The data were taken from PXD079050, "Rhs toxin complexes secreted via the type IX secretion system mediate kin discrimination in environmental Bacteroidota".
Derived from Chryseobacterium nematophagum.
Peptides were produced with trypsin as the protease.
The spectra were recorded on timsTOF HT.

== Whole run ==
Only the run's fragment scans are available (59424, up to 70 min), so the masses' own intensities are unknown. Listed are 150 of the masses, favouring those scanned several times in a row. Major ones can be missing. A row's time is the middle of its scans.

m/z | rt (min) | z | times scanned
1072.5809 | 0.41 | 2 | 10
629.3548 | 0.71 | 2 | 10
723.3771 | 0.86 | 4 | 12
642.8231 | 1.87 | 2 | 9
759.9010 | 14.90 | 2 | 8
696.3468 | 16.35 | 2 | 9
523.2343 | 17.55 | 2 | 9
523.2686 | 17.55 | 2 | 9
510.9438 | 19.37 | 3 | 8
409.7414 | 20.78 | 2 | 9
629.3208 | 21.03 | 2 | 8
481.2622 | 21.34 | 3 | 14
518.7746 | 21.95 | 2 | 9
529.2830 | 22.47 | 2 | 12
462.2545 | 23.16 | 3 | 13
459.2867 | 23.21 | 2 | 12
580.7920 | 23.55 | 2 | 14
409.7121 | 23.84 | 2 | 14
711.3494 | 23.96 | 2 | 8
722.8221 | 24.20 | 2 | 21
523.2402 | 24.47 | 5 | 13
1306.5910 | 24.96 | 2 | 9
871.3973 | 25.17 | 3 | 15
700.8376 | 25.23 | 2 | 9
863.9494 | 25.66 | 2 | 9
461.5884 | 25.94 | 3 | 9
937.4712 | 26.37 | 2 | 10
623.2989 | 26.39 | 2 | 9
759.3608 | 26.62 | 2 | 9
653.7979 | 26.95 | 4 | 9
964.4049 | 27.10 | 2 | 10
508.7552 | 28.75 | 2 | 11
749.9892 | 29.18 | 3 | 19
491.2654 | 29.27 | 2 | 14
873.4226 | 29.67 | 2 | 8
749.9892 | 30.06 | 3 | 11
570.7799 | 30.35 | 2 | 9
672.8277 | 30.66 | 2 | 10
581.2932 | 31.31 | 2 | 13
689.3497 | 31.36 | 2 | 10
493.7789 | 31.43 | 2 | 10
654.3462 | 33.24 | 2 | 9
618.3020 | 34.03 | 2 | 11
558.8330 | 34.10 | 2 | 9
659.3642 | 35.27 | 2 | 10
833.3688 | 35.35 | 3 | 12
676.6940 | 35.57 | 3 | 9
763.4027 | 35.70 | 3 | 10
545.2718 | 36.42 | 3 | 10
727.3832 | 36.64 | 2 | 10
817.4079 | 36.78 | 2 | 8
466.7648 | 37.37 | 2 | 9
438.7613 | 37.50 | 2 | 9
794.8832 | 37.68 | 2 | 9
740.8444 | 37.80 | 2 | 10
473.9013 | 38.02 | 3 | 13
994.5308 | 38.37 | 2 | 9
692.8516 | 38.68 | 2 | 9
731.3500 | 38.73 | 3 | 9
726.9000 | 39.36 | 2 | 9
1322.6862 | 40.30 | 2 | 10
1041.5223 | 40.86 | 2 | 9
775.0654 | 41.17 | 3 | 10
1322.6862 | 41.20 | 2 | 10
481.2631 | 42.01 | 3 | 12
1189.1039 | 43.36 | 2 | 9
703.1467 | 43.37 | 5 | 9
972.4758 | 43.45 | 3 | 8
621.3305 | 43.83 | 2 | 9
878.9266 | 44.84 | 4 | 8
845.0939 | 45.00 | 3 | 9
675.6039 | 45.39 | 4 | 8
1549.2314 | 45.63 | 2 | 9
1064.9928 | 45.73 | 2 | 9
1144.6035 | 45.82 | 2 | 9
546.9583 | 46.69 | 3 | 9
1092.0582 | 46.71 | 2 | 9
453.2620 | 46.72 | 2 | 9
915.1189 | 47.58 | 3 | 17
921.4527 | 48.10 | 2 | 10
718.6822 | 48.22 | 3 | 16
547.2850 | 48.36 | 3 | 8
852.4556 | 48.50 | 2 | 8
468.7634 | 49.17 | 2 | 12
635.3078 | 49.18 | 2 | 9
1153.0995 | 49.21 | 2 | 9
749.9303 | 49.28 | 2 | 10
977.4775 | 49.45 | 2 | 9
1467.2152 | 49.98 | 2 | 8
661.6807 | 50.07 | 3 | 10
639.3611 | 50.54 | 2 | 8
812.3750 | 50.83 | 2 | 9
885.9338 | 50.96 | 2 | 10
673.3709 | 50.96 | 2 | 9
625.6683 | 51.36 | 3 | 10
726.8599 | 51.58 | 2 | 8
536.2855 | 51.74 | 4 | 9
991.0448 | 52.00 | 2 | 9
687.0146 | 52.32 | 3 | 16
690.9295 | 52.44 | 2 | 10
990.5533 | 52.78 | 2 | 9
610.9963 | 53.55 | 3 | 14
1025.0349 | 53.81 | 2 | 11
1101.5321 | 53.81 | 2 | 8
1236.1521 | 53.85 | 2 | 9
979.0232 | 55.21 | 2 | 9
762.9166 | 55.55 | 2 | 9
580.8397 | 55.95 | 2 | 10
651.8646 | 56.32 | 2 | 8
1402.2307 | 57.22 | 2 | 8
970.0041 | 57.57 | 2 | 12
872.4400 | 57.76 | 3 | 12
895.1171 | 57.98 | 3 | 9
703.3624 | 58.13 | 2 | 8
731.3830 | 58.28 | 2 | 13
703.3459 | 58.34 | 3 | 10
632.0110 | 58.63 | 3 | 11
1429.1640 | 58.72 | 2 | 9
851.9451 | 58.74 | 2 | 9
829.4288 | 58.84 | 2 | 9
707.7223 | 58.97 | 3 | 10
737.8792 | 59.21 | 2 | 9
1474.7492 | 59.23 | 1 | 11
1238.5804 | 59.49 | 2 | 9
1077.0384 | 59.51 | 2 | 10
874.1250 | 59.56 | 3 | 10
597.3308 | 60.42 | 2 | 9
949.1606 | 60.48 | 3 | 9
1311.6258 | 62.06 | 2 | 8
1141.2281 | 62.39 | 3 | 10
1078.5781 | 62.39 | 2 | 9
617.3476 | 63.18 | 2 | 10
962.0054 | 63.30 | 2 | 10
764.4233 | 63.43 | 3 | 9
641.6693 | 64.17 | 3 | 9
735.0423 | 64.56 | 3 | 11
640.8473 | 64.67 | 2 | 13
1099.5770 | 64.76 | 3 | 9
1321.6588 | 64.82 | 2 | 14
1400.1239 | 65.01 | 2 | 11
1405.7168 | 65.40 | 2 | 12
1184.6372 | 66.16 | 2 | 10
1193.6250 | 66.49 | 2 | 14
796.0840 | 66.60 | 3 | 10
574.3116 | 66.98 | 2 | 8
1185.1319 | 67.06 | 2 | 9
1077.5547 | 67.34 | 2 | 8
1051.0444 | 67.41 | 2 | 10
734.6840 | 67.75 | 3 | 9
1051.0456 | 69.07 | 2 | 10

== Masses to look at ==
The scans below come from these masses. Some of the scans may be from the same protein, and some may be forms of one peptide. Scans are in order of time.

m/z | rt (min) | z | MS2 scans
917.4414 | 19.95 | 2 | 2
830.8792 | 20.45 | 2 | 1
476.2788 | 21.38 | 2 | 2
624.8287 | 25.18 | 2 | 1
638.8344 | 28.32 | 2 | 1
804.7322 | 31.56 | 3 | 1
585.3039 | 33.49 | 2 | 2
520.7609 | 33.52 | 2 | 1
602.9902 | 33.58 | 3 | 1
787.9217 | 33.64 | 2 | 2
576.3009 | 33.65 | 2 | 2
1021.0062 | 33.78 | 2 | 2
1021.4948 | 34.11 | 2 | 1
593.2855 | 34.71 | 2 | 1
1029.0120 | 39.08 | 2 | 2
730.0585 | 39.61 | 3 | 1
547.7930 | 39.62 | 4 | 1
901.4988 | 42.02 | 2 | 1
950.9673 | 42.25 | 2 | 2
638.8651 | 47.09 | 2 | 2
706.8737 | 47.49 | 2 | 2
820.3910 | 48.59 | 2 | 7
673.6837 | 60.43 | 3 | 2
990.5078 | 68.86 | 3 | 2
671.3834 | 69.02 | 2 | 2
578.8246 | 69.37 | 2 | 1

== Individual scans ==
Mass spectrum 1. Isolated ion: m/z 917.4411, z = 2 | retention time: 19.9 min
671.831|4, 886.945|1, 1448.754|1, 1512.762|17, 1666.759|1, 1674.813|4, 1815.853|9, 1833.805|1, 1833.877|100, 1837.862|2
Top candidate: QRLENPSNQQEAEYK (prob. 0.60)
Annotation:
m/z 1833.877: precursor

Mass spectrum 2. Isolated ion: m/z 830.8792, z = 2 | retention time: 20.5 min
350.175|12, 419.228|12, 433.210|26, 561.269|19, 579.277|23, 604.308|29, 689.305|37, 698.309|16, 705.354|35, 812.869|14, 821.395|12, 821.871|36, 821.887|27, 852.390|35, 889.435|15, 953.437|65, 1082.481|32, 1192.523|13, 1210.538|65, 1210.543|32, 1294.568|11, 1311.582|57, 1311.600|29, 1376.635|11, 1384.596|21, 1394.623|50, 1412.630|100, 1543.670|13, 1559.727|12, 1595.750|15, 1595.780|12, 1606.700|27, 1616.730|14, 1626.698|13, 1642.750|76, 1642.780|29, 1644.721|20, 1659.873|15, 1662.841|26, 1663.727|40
Top candidate: TFTTQETM[+15.9949]TNANSAK (prob. 0.99)
Annotation:
m/z 1412.630: y13
m/z 953.437: y9
m/z 1210.538: y11
m/z 1311.582: y12
m/z 1394.623: y13-H2O
m/z 821.871: precursor-H2O^2+
m/z 852.390: y8
m/z 705.354: y7
m/z 1082.481: y10
m/z 604.308: y6
m/z 433.210: b4-H2O
m/z 579.277: b5
m/z 561.269: b5-H2O
m/z 698.309: y13-NH3^2+
m/z 889.435: y9-CH4SO
m/z 1192.523: y11-H2O
m/z 419.228: y4
m/z 350.175: b3
m/z 1559.727: y14
m/z 1294.568: y12-NH3

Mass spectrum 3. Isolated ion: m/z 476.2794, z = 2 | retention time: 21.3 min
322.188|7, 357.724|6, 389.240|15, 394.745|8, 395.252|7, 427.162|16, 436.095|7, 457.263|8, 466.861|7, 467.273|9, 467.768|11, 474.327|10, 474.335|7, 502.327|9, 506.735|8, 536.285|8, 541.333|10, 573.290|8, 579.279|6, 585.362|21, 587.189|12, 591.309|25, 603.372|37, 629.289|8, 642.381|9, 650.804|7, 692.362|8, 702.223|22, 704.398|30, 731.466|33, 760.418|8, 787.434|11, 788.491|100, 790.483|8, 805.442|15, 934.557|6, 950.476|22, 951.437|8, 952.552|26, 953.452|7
Top candidate: YGKELLTK (prob. 0.99)
Annotation:
m/z 788.491: y7
m/z 603.372: y5
m/z 731.466: y6
m/z 704.398: b6
m/z 591.309: b5
m/z 585.362: y5-H2O
m/z 805.442: b7
m/z 467.768: precursor-NH3^2+
m/z 787.434: b7-H2O
m/z 474.327: y4
m/z 467.273: precursor-H2O^2+
m/z 394.745: y7^2+
m/z 457.263: ELLT internal
m/z 357.724: y6-NH3^2+

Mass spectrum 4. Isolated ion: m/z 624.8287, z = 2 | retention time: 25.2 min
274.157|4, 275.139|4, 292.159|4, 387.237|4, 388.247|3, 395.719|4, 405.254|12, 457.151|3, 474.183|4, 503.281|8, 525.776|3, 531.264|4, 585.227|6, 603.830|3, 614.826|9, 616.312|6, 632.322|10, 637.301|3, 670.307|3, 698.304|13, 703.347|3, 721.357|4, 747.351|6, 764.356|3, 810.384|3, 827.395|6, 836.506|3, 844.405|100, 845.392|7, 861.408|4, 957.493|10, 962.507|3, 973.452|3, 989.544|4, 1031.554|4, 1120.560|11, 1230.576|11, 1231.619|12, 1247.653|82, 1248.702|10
Top candidate: KYIPDEDQLK (prob. 0.99)
Annotation:
m/z 844.405: y7
m/z 698.304: PDEDQL internal
m/z 405.254: b3
m/z 1120.560: y9
m/z 957.493: y8
m/z 632.322: y5
m/z 503.281: y4
m/z 616.312: precursor-NH3^2+
m/z 747.351: y6
m/z 275.139: b2-NH3
m/z 861.408: b7
m/z 274.157: b2-H2O
m/z 387.237: b3-H2O

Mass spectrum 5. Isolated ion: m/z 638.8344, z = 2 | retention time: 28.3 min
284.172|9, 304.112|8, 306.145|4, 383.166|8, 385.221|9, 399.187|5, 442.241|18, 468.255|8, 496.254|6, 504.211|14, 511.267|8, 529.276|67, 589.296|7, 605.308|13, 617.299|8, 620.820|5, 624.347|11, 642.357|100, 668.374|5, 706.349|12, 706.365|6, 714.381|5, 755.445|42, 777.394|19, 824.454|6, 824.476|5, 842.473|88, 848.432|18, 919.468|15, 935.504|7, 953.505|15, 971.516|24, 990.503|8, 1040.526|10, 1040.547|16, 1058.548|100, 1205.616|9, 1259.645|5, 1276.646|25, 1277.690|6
Top candidate: AFSESIISGTHK (prob. 0.99)
Annotation:
m/z 1058.548: y10
m/z 642.357: y6
m/z 842.473: y8
m/z 529.276: y5
m/z 755.445: y7
m/z 1276.646: precursor
m/z 971.516: y9
m/z 442.241: y4
m/z 1040.547: y10-H2O
m/z 953.505: y9-H2O
m/z 504.211: b5-H2O
m/z 624.347: y6-H2O
m/z 1205.616: y11
m/z 284.172: y2
m/z 385.221: y3
m/z 304.112: SES internal
m/z 511.267: y5-H2O
m/z 617.299: b6-H2O
m/z 383.166: SGTH internal
m/z 306.145: b3

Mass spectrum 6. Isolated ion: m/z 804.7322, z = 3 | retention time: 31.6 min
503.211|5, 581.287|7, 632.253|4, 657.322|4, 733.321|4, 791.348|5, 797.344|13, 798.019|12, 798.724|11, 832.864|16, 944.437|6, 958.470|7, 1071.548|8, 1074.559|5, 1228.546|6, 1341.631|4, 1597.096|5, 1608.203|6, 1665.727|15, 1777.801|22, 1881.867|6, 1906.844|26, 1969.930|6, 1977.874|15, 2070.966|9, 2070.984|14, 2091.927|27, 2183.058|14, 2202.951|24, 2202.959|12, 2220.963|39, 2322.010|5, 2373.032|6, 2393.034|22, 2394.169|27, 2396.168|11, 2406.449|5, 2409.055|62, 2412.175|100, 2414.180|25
Top candidate: EVITSHDSSTNGLINYYKENK (prob. 0.90)
Annotation:
m/z 2412.175: precursor
m/z 798.724: precursor-H2O^3+
m/z 2070.966: y18
m/z 1071.548: y8
m/z 958.470: y7
m/z 1228.546: b12
m/z 1969.930: y17
m/z 1341.631: b13

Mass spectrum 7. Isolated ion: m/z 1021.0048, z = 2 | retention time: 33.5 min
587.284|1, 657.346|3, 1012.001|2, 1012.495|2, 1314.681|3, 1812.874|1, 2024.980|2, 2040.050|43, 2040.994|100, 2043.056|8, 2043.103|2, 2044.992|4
Top candidate: EVITSHDSSTNGLINYYK (prob. 0.60)
Annotation:
m/z 2040.994: precursor
m/z 1012.495: precursor-NH3^2+
m/z 1012.001: precursor-H2O^2+
m/z 1812.874: y16
m/z 587.284: y4

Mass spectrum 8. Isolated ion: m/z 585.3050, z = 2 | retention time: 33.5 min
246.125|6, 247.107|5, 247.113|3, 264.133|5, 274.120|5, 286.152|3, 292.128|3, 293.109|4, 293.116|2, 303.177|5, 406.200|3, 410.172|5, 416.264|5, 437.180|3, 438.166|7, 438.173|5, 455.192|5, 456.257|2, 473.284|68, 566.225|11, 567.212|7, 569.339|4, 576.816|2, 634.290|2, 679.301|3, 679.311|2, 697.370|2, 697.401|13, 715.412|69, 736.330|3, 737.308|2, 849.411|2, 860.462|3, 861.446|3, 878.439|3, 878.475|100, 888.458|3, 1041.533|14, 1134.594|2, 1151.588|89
Top candidate: QYYELGLQR (prob. 0.99)
Annotation:
m/z 878.475: y7
m/z 715.412: y6
m/z 473.284: y4
m/z 1041.533: y8
m/z 697.401: y6-H2O
m/z 566.225: b4-H2O
m/z 567.212: b4-NH3
m/z 438.166: b3-NH3
m/z 264.133: a2
m/z 416.264: y3
m/z 274.120: b2-H2O
m/z 455.192: b3
m/z 303.177: y2
m/z 569.339: y5-NH3
m/z 437.180: b3-H2O
m/z 861.446: y7-NH3
m/z 860.462: y7-H2O
m/z 406.200: YEL internal
m/z 286.152: y2-NH3
m/z 736.330: b6-H2O
m/z 292.128: b2
m/z 456.257: y4-NH3
m/z 737.308: b6-NH3
m/z 679.311: b5-H2O
m/z 849.411: b7-H2O

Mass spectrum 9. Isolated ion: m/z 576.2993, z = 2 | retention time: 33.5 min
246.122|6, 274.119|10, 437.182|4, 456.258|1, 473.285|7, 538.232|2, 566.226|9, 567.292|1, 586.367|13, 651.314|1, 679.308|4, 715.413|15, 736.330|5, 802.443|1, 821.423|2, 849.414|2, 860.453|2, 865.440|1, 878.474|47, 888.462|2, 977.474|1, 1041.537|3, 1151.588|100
Top candidate: not identified

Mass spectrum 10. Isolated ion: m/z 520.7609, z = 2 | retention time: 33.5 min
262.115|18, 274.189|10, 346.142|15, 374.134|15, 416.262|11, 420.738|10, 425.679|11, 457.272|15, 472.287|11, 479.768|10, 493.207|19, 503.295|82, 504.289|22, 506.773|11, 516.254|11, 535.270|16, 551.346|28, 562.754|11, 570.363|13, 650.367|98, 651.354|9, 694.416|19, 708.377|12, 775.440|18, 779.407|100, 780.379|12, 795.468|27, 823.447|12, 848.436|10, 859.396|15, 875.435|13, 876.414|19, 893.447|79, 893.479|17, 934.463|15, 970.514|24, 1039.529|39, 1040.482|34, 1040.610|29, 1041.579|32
Top candidate: FNEFSLQR (prob. 0.99)
Annotation:
m/z 779.407: y6
m/z 650.367: y5
m/z 503.295: y4
m/z 893.447: y7
m/z 876.414: y7-NH3
m/z 262.115: b2
m/z 374.134: b3-NH3
m/z 875.435: y7-H2O
m/z 416.262: y3

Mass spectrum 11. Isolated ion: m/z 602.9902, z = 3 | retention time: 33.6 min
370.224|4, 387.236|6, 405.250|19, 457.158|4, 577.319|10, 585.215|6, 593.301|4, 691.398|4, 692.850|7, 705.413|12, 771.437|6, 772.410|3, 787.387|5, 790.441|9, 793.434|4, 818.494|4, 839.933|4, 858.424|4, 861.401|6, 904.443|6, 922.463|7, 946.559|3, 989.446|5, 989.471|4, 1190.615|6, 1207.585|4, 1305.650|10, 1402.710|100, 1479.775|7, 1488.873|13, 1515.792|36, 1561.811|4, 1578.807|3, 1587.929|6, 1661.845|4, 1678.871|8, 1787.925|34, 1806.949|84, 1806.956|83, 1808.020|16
Compared with scan 4, this peptide measures about 558.31 Da heavier. The peaks in common include scan 4's b3 and b7. Moved by the same mass: scan 4's y5 to 1190.615 (y10 here), y6 to 1305.650 (y11 here), y7 to 1402.710 (y12 here), y8 to 1515.792 (y13 here), y9 to 1678.871 (y14 here).
Top candidate: KYIPDEDQLKELTSK (prob. 0.99)
Annotation:
m/z 1402.710: y12
m/z 1806.949: precursor
m/z 1515.792: y13
m/z 405.250: b3
m/z 705.413: y6
m/z 1305.650: y11
m/z 577.319: y5
m/z 1678.871: y14
m/z 692.850: y12-H2O^2+
m/z 585.215: PDEDQ internal
m/z 861.401: b7
m/z 1190.615: y10
m/z 387.236: b3-H2O
m/z 989.446: b8
m/z 1661.845: y14-NH3
m/z 839.933: y14^2+
m/z 818.494: y7
m/z 457.158: PDED internal
m/z 946.559: y8

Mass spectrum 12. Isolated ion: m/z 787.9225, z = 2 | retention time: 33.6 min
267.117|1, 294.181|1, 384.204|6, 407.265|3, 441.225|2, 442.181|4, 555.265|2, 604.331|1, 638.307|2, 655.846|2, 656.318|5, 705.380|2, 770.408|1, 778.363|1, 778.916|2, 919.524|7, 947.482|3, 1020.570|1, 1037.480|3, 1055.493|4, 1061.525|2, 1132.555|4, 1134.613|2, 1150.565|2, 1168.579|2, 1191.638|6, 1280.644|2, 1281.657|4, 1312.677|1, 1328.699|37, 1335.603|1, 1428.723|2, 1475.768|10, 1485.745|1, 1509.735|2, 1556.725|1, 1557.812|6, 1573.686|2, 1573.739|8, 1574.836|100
Top candidate: VFHGNTPTNSILFK (prob. 0.99)
Annotation:
m/z 1574.836: precursor
m/z 1328.699: y12
m/z 1475.768: y13
m/z 919.524: y8
m/z 384.204: b3
m/z 1191.638: y11
m/z 656.318: b6
m/z 1281.657: b12
m/z 1055.493: b10
m/z 1037.480: b10-H2O
m/z 407.265: y3
m/z 1428.723: b13
m/z 778.916: precursor-H2O^2+
m/z 1150.565: b11-H2O
m/z 555.265: b5
m/z 638.307: b6-H2O
m/z 1168.579: b11
m/z 655.846: y12-H2O^2+
m/z 441.225: b4
m/z 1134.613: y10
m/z 1020.570: y9
m/z 294.181: y2
Probable co-eluting peptide: M[+15.9949]FFANGNATTDAIGK, charge 2, m/z 787.37; its peaks: b3 442.181, y6 604.331, y7 705.380, y10 947.482, y11 1061.525, y12 1132.555

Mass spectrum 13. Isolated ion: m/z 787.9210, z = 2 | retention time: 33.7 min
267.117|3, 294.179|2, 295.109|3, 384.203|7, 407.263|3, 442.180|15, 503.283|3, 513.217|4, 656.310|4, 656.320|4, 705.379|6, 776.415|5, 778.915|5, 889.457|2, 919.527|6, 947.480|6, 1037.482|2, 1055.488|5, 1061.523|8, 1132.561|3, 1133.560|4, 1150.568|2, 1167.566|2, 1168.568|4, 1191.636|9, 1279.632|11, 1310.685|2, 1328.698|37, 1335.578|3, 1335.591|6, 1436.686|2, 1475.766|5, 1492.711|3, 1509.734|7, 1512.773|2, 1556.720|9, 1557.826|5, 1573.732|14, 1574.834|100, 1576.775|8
The same precursor as scan 12 and at about the same time. The peaks in common include scan 12's b10, b11, y2, y3, y8, y11, y12 and y13.
Top candidate: VFHGNTPTNSILFK (prob. 0.99)
Annotation:
m/z 1574.834: precursor
m/z 1328.698: y12
m/z 1191.636: y11
m/z 384.203: b3
m/z 919.527: y8
m/z 1475.766: y13
m/z 778.915: precursor-H2O^2+
m/z 1055.488: b10
m/z 656.310: b6
m/z 1168.568: b11
m/z 407.263: y3
m/z 1310.685: y12-H2O
m/z 1150.568: b11-H2O
m/z 1037.482: b10-H2O
m/z 294.179: y2
Probable co-eluting peptide: M[+15.9949]FFANGNATTDAIGK, charge 2, m/z 787.37; its peaks: b2 295.109, b3 442.180, y5 503.283, b4 513.217, y7 705.379, y8 776.415, y10 947.480, y11 1061.523, y12 1132.561, y13 1279.632

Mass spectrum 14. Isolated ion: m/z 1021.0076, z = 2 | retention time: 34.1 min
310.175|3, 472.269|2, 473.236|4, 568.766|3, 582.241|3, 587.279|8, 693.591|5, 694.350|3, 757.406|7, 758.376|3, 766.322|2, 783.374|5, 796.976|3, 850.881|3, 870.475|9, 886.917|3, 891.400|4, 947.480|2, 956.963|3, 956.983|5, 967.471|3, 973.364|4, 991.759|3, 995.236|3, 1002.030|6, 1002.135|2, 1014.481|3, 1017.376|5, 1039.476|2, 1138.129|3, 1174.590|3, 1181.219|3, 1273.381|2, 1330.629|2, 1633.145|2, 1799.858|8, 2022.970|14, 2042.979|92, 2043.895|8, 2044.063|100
Top candidate: EVITSHDSSTNGLINYYK (prob. 0.60)
Annotation:
m/z 870.475: y7
m/z 587.279: y4
m/z 473.236: y3
m/z 967.471: y8-NH3
m/z 310.175: y2
m/z 1039.476: b10-H2O
m/z 947.480: y17-H2O^2+

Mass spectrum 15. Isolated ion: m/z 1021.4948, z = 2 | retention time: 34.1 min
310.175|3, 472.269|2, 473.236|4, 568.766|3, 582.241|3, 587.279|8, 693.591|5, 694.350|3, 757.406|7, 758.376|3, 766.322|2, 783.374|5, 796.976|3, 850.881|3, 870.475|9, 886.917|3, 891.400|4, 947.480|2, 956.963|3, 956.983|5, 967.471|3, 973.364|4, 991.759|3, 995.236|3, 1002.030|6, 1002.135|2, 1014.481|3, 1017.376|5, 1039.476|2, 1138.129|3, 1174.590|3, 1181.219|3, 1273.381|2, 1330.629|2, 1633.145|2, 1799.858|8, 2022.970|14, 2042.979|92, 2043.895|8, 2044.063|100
Top candidate: EVITSHDSSTN[+0.9840]GLINYYK (prob. 0.65)
Annotation:
m/z 870.475: y7
m/z 587.279: y4
m/z 473.236: y3
m/z 956.963: y17^2+
m/z 850.881: y15^2+
m/z 310.175: y2
m/z 1039.476: b10-H2O

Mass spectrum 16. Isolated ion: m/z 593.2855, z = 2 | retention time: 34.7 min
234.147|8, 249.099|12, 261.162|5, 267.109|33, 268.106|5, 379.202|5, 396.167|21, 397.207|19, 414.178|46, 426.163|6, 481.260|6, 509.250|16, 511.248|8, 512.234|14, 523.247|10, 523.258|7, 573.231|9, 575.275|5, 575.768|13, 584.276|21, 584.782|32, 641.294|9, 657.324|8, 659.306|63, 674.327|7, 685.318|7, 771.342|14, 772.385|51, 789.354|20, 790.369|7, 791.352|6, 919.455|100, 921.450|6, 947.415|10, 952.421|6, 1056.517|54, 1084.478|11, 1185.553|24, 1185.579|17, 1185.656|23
Top candidate: EHFIFDYSK (prob. 0.99)
Annotation:
m/z 919.455: y7
m/z 659.306: y5
m/z 1056.517: y8
m/z 772.385: y6
m/z 414.178: b3
m/z 267.109: b2
m/z 1185.553: precursor
m/z 396.167: b3-H2O
m/z 584.276: precursor-H2O^2+
m/z 789.354: b6
m/z 397.207: y3
m/z 509.250: b4-H2O
m/z 512.234: y4
m/z 771.342: b6-H2O
m/z 249.099: b2-H2O
m/z 641.294: y5-H2O
m/z 234.147: y2
m/z 674.327: b5
m/z 523.258: FIFD internal
m/z 426.163: FDY internal
m/z 952.421: b7
m/z 379.202: y3-H2O

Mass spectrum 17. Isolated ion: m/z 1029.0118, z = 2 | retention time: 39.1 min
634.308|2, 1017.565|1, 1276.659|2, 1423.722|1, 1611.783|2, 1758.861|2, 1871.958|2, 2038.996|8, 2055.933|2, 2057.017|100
Top candidate: NAIFGMFSGDKINETEKR (prob. 0.90)
Annotation:
m/z 2057.017: precursor
m/z 1758.861: y15
m/z 1276.659: y11
m/z 1871.958: y16
m/z 634.308: b6
m/z 1611.783: y14
m/z 1423.722: y12
m/z 1017.565: y8

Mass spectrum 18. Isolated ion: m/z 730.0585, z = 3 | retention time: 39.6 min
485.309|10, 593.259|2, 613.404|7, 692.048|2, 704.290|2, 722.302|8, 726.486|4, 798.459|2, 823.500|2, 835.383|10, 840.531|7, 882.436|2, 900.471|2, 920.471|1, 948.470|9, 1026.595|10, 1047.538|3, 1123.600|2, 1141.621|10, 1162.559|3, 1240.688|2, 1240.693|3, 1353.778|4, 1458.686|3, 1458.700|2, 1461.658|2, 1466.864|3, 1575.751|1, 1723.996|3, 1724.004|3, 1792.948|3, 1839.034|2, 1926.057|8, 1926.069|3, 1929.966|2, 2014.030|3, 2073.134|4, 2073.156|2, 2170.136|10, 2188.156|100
Top candidate: DFSDKEILVDGENIKPQIK (prob. 0.99)
Annotation:
m/z 2188.156: precursor
m/z 1026.595: y9
m/z 485.309: y4
m/z 1141.621: y10
m/z 835.383: b7
m/z 948.470: b8
m/z 722.302: b6
m/z 1926.057: y17
m/z 613.404: y5
m/z 840.531: y7
m/z 2073.134: y18
m/z 1353.778: y12
m/z 726.486: y6
m/z 1047.538: b9
m/z 1723.996: y15
m/z 1466.864: y13
m/z 1162.559: b10
m/z 798.459: y14^2+
m/z 823.500: y7-NH3
m/z 704.290: b6-H2O
m/z 1839.034: y16
m/z 1240.688: y11
m/z 593.259: b5
m/z 1123.600: y10-H2O
m/z 920.471: a8
m/z 1575.751: b14

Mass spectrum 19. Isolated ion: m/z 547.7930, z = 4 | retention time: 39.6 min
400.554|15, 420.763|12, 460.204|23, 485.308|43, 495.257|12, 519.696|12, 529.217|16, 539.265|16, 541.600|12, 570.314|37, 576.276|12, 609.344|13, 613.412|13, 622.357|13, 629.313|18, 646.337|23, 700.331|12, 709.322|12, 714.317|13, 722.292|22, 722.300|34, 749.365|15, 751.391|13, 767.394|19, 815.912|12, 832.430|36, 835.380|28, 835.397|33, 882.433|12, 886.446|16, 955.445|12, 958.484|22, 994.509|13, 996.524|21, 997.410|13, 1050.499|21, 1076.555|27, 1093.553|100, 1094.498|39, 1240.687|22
Same neutral mass as scan 18, at another charge and at about the same time. Recurring here: scan 18's b6, b7, y4, y5 and y11.
Top candidate: DFSDKEILVDGENIKPQIK (prob. 0.90)
Annotation:
m/z 485.308: y4
m/z 722.300: b6
m/z 835.380: b7
m/z 1240.687: y11
m/z 613.412: y5
m/z 420.763: y7^2+

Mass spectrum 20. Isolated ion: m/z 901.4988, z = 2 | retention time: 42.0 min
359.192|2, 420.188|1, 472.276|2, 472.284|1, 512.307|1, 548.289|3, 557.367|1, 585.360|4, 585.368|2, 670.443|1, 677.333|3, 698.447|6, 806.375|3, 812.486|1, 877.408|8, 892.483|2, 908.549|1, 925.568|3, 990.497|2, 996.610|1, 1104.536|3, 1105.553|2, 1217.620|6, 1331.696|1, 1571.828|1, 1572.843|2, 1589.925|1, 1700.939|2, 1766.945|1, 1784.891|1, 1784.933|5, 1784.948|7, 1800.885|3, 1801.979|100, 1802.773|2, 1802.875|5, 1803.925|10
Top candidate: TKELLLNLAEEC[+57.0215]QLK (prob. 0.99)
Annotation:
m/z 1801.979: precursor
m/z 877.408: y7
m/z 698.447: b6
m/z 1217.620: y10
m/z 585.360: b5
m/z 925.568: b8
m/z 806.375: y6
m/z 548.289: y4
m/z 677.333: y5
m/z 1104.536: y9
m/z 892.483: precursor-H2O^2+
m/z 472.276: b4
m/z 1700.939: y14
m/z 359.192: b3
m/z 1572.843: y13
m/z 990.497: y8
m/z 812.486: b7
m/z 996.610: b9
m/z 908.549: b8-NH3
m/z 557.367: a5

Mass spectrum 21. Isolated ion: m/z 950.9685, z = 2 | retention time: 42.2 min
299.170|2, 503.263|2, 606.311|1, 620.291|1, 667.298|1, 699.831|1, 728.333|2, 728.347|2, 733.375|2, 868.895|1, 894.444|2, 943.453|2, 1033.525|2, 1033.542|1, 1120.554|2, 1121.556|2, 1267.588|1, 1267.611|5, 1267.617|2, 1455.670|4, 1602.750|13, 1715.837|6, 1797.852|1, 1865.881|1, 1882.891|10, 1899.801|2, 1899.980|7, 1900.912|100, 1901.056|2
Against scan 17, this peptide measures about 156.09 Da lighter. Moved by the same mass: scan 17's y11 to 1120.554 (y10 here), y12 to 1267.617 (y11 here), y14 to 1455.670 (y13 here), y15 to 1602.750 (y14 here), y16 to 1715.837 (y15 here).
Top candidate: NAIFGMFSGDKINETEK (prob. 0.99)
Annotation:
m/z 1900.912: precursor
m/z 1602.750: y14
m/z 1715.837: y15
m/z 1455.670: y13
m/z 1033.525: y9
m/z 1121.556: y10 isotope
m/z 1120.554: y10
m/z 1267.617: y11
m/z 503.263: b5
m/z 733.375: y6
m/z 728.347: y13^2+
m/z 299.170: b3
m/z 620.291: y5
m/z 699.831: y12^2+
m/z 868.895: b16-H2O^2+

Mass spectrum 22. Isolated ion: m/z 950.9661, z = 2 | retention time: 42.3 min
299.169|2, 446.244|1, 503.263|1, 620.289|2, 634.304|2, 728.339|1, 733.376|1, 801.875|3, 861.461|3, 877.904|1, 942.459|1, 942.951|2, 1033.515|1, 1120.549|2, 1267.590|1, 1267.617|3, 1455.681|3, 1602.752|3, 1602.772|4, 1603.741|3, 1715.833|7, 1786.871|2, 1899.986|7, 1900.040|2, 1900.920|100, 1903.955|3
The same precursor as scan 21 and at about the same time. The peaks in common include scan 21's y6, y9, y10, y11, y13, y13^2+, y14 and y15.
Top candidate: NAIFGMFSGDKINETEK (prob. 0.99)
Annotation:
m/z 1900.920: precursor
m/z 1715.833: y15
m/z 801.875: y14^2+
m/z 1267.617: y11
m/z 861.461: y7
m/z 1602.752: y14
m/z 1455.681: y13
m/z 299.169: b3
m/z 634.304: b6
m/z 1786.871: y16
m/z 1120.549: y10
m/z 620.289: y5
m/z 1033.515: y9
m/z 503.263: b5
m/z 728.339: y13^2+
m/z 733.376: y6
m/z 942.459: precursor-NH3^2+
m/z 446.244: b4
m/z 877.904: b16^2+

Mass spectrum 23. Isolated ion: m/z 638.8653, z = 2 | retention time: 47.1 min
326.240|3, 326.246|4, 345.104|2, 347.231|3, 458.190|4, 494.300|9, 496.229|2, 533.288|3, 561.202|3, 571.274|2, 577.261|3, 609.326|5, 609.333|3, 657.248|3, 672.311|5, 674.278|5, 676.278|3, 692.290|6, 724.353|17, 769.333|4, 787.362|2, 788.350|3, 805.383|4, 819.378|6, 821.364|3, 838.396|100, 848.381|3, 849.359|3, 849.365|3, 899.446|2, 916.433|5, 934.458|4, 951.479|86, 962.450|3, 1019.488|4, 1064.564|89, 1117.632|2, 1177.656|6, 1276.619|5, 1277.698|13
Top candidate: VIILNDDFSIK (prob. 0.99)
Annotation:
m/z 838.396: y7
m/z 1064.564: y9
m/z 951.479: y8
m/z 724.353: y6
m/z 494.300: y4
m/z 1177.656: y10
m/z 609.326: y5
m/z 326.246: b3
m/z 458.190: LNDD internal
m/z 934.458: y8-NH3
m/z 821.364: y7-NH3
m/z 347.231: y3
m/z 345.104: NDD internal

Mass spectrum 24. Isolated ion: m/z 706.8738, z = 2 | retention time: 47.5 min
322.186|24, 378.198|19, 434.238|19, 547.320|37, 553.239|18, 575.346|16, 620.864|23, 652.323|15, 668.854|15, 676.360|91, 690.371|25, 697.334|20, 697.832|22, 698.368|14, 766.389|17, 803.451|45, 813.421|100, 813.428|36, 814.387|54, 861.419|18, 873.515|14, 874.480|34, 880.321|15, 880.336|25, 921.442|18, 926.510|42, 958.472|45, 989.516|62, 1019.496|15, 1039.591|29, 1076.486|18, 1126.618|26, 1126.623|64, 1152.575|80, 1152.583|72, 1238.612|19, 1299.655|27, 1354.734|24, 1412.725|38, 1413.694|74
Top candidate: IFYDALDVVETK (prob. 0.99)
Annotation:
m/z 1152.575: y10
m/z 989.516: y9
m/z 803.451: y7
m/z 1412.725: precursor
m/z 874.480: y8
m/z 1299.655: y11
m/z 690.371: y6
m/z 575.346: y5
m/z 698.368: precursor-NH3^2+

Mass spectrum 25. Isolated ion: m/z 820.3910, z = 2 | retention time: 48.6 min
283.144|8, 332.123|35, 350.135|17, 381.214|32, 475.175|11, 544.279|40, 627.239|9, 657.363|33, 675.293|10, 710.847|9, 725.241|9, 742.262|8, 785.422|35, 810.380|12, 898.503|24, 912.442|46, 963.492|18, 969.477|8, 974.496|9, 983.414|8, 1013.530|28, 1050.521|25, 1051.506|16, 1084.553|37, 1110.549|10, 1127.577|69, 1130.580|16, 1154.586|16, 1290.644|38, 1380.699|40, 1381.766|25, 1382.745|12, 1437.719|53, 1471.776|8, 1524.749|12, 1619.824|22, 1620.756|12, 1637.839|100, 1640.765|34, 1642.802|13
Top candidate: DSFYNDLQIYYAK (prob. 0.99)
Annotation:
m/z 1127.577: y9
m/z 1437.719: y11
m/z 544.279: y4
m/z 1290.644: y10
m/z 332.123: b3-H2O
m/z 785.422: y6
m/z 657.363: y5
m/z 381.214: y3
m/z 1013.530: y8
m/z 898.503: y7
m/z 350.135: b3
m/z 1524.749: y12
m/z 1110.549: y9-NH3
m/z 710.847: y11-NH3^2+
m/z 725.241: b6-NH3
m/z 627.239: b5
m/z 983.414: b8
m/z 742.262: b6

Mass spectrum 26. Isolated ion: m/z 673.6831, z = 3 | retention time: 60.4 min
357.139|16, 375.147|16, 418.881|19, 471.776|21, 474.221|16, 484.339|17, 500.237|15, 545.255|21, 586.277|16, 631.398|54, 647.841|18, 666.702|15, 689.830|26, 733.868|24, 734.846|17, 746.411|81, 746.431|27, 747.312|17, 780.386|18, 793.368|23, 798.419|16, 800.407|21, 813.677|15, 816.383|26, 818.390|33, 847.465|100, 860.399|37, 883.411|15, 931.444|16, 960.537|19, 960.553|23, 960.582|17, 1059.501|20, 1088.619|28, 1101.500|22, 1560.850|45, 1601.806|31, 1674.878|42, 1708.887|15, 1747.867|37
Top candidate: no reliable match

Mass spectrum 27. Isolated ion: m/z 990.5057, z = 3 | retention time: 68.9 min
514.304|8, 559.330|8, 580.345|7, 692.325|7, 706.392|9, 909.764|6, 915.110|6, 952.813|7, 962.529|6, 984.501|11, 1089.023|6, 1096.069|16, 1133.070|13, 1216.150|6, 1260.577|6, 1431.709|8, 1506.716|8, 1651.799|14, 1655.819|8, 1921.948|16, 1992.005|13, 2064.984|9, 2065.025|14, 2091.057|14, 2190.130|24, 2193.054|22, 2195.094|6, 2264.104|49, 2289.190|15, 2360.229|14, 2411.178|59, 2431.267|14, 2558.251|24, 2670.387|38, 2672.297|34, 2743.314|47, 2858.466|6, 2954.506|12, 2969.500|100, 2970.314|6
Top candidate: LLANFFAQTEALAFGKTEEEVENELR (prob. 0.90)
Annotation:
m/z 2969.500: precursor
m/z 2411.178: y21
m/z 2264.104: y20
m/z 2743.314: y24
m/z 2672.297: y23
m/z 2558.251: y22
m/z 2193.054: y19
m/z 2065.025: y18
m/z 984.501: precursor-H2O^3+
m/z 706.392: b6
m/z 559.330: b5
m/z 952.813: y25^3+
m/z 915.110: y24^3+

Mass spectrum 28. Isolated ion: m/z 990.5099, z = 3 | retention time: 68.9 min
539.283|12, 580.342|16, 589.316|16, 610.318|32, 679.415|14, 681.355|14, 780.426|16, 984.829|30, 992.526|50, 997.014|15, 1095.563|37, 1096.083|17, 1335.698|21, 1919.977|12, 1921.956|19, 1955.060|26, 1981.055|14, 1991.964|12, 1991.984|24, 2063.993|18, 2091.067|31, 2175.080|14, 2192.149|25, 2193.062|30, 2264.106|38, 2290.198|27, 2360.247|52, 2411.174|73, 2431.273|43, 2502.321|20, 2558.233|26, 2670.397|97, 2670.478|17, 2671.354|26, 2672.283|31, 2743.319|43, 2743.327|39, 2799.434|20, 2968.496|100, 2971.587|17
The same precursor as scan 27 and at about the same time. The peaks in common include that scan's y19, y20, y21, y22, y23 and y24.
Top candidate: LLANFFAQTEALAFGKTEEEVENELR (prob. 0.60)
Annotation:
m/z 2411.174: y21
m/z 2743.319: y24
m/z 2264.106: y20
m/z 2672.283: y23
m/z 2193.062: y19
m/z 984.829: precursor-NH3^3+
m/z 2558.233: y22

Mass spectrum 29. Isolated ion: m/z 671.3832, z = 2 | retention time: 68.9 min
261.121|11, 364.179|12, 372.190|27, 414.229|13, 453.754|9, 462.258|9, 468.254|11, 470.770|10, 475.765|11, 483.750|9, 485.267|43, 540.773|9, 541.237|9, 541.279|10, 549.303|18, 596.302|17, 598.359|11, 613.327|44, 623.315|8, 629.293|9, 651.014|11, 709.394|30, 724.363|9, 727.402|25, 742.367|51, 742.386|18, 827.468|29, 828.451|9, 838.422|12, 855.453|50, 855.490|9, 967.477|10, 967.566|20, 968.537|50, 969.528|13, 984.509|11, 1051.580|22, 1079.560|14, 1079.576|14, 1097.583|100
Top candidate: GKDAIQEIIELL (prob. 0.99)
Annotation:
m/z 1097.583: b10
m/z 742.367: b7
m/z 968.537: b9
m/z 855.453: b8
m/z 613.327: b6
m/z 485.267: b5
m/z 372.190: b4
m/z 549.303: b10^2+
m/z 596.302: b6-NH3
m/z 1079.576: b10-H2O
m/z 838.422: b8-NH3
m/z 468.254: b5-NH3
m/z 475.765: b9-H2O^2+
m/z 541.279: b10-NH3^2+ isotope
m/z 540.773: b10-NH3^2+
m/z 724.363: b7-H2O

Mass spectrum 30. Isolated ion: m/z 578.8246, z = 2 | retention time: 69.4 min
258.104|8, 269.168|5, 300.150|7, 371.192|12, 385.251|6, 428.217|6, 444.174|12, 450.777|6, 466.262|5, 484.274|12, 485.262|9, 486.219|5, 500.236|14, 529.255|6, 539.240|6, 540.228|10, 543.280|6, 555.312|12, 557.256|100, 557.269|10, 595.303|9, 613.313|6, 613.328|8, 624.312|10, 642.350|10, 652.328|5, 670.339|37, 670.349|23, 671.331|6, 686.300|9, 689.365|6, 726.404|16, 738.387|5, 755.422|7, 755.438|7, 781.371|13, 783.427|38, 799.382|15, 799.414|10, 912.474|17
Compared with scan 29, the neutral mass is about 185.12 Da lighter. Shifted by that mass: that scan's b5 to 300.150 (b3 here), b6 to 428.217 (b4 here), b7 to 557.256 (b5 here), b8 to 670.339 (b6 here), b9 to 783.427 (b7 here).
Top candidate: DAIQEIIELL (prob. 0.99)
Annotation:
m/z 557.256: b5
m/z 783.427: b7
m/z 670.339: b6
m/z 912.474: b8
m/z 371.192: IQE internal
m/z 484.274: IQEI internal
m/z 540.228: b5-NH3
m/z 642.350: a6
m/z 485.262: EIIE internal
m/z 300.150: b3
m/z 428.217: b4
m/z 539.240: b5-H2O
m/z 652.328: b6-H2O

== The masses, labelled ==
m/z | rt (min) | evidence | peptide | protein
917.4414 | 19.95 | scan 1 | QRLENPSNQQEAEYK (uncertain) | Thioredoxin family protein (A0A3M7L880), if the peptide is right
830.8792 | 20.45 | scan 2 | TFTTQETM[+15.9949]TNANSAK | pgi
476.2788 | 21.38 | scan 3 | YGKELLTK | Thioredoxin family protein (A0A3M7L880)
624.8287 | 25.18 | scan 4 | KYIPDEDQLK | Thioredoxin family protein (A0A3M7L880)
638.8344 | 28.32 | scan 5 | AFSESIISGTHK | pgi
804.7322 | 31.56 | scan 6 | EVITSHDSSTNGLINYYKENK | pgi
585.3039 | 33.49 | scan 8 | QYYELGLQR | Thioredoxin family protein (A0A3M7L880)
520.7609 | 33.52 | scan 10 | FNEFSLQR | pgi
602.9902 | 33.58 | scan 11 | KYIPDEDQLKELTSK | Thioredoxin family protein (A0A3M7L880)
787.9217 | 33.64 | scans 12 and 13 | VFHGNTPTNSILFK | pgi
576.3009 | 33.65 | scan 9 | unknown | -
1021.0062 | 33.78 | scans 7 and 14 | EVITSHDSSTNGLINYYK (uncertain) | pgi, if the peptide is right
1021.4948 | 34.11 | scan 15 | EVITSHDSSTN[+0.9840]GLINYYK (uncertain) | pgi, if the peptide is right
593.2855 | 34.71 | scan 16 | EHFIFDYSK | pgi
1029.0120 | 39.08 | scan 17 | NAIFGMFSGDKINETEKR | pgi
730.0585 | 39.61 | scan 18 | DFSDKEILVDGENIKPQIK | pgi
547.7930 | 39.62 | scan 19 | DFSDKEILVDGENIKPQIK | pgi
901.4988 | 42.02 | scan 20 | TKELLLNLAEEC[+57.0215]QLK | pgi
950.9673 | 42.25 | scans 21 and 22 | NAIFGMFSGDKINETEK | pgi
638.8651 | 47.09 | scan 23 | VIILNDDFSIK | Thioredoxin family protein (A0A3M7L880)
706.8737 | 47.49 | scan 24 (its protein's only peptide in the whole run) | IFYDALDVVETK | rpsG (rests on one peptide)
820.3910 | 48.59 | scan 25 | DSFYNDLQIYYAK | Thioredoxin family protein (A0A3M7L880)
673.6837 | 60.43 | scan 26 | unknown | -
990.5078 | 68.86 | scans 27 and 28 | LLANFFAQTEALAFGKTEEEVENELR | pgi
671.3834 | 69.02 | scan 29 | GKDAIQEIIELL | Thioredoxin family protein (A0A3M7L880)
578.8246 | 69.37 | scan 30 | DAIQEIIELL | Thioredoxin family protein (A0A3M7L880)

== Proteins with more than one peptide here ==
- Scans 2, 5, 6, 10, 12, 13, 16, 17, 18, 19, 20, 21, 22 and 27: 11 peptides of Glucose-6-phosphate isomerase (pgi, A0A3M7LCY7). These scans cover residues 38-54, 61-93, 102-120, 128-139, 208-222, 418-443, 460-473 and 526-546 of its 546 residues. Scans 7, 14, 15 and 28 may belong here too.
- Scans 3, 4, 8, 11, 23, 25, 29 and 30: 8 peptides of Thioredoxin family protein (D1632_16630, A0A3M7L880). These scans cover residues 35-43, 50-64, 124-134, 143-150, 161-173 and 176-187 of its 187 residues. Scan 1 may belong here too.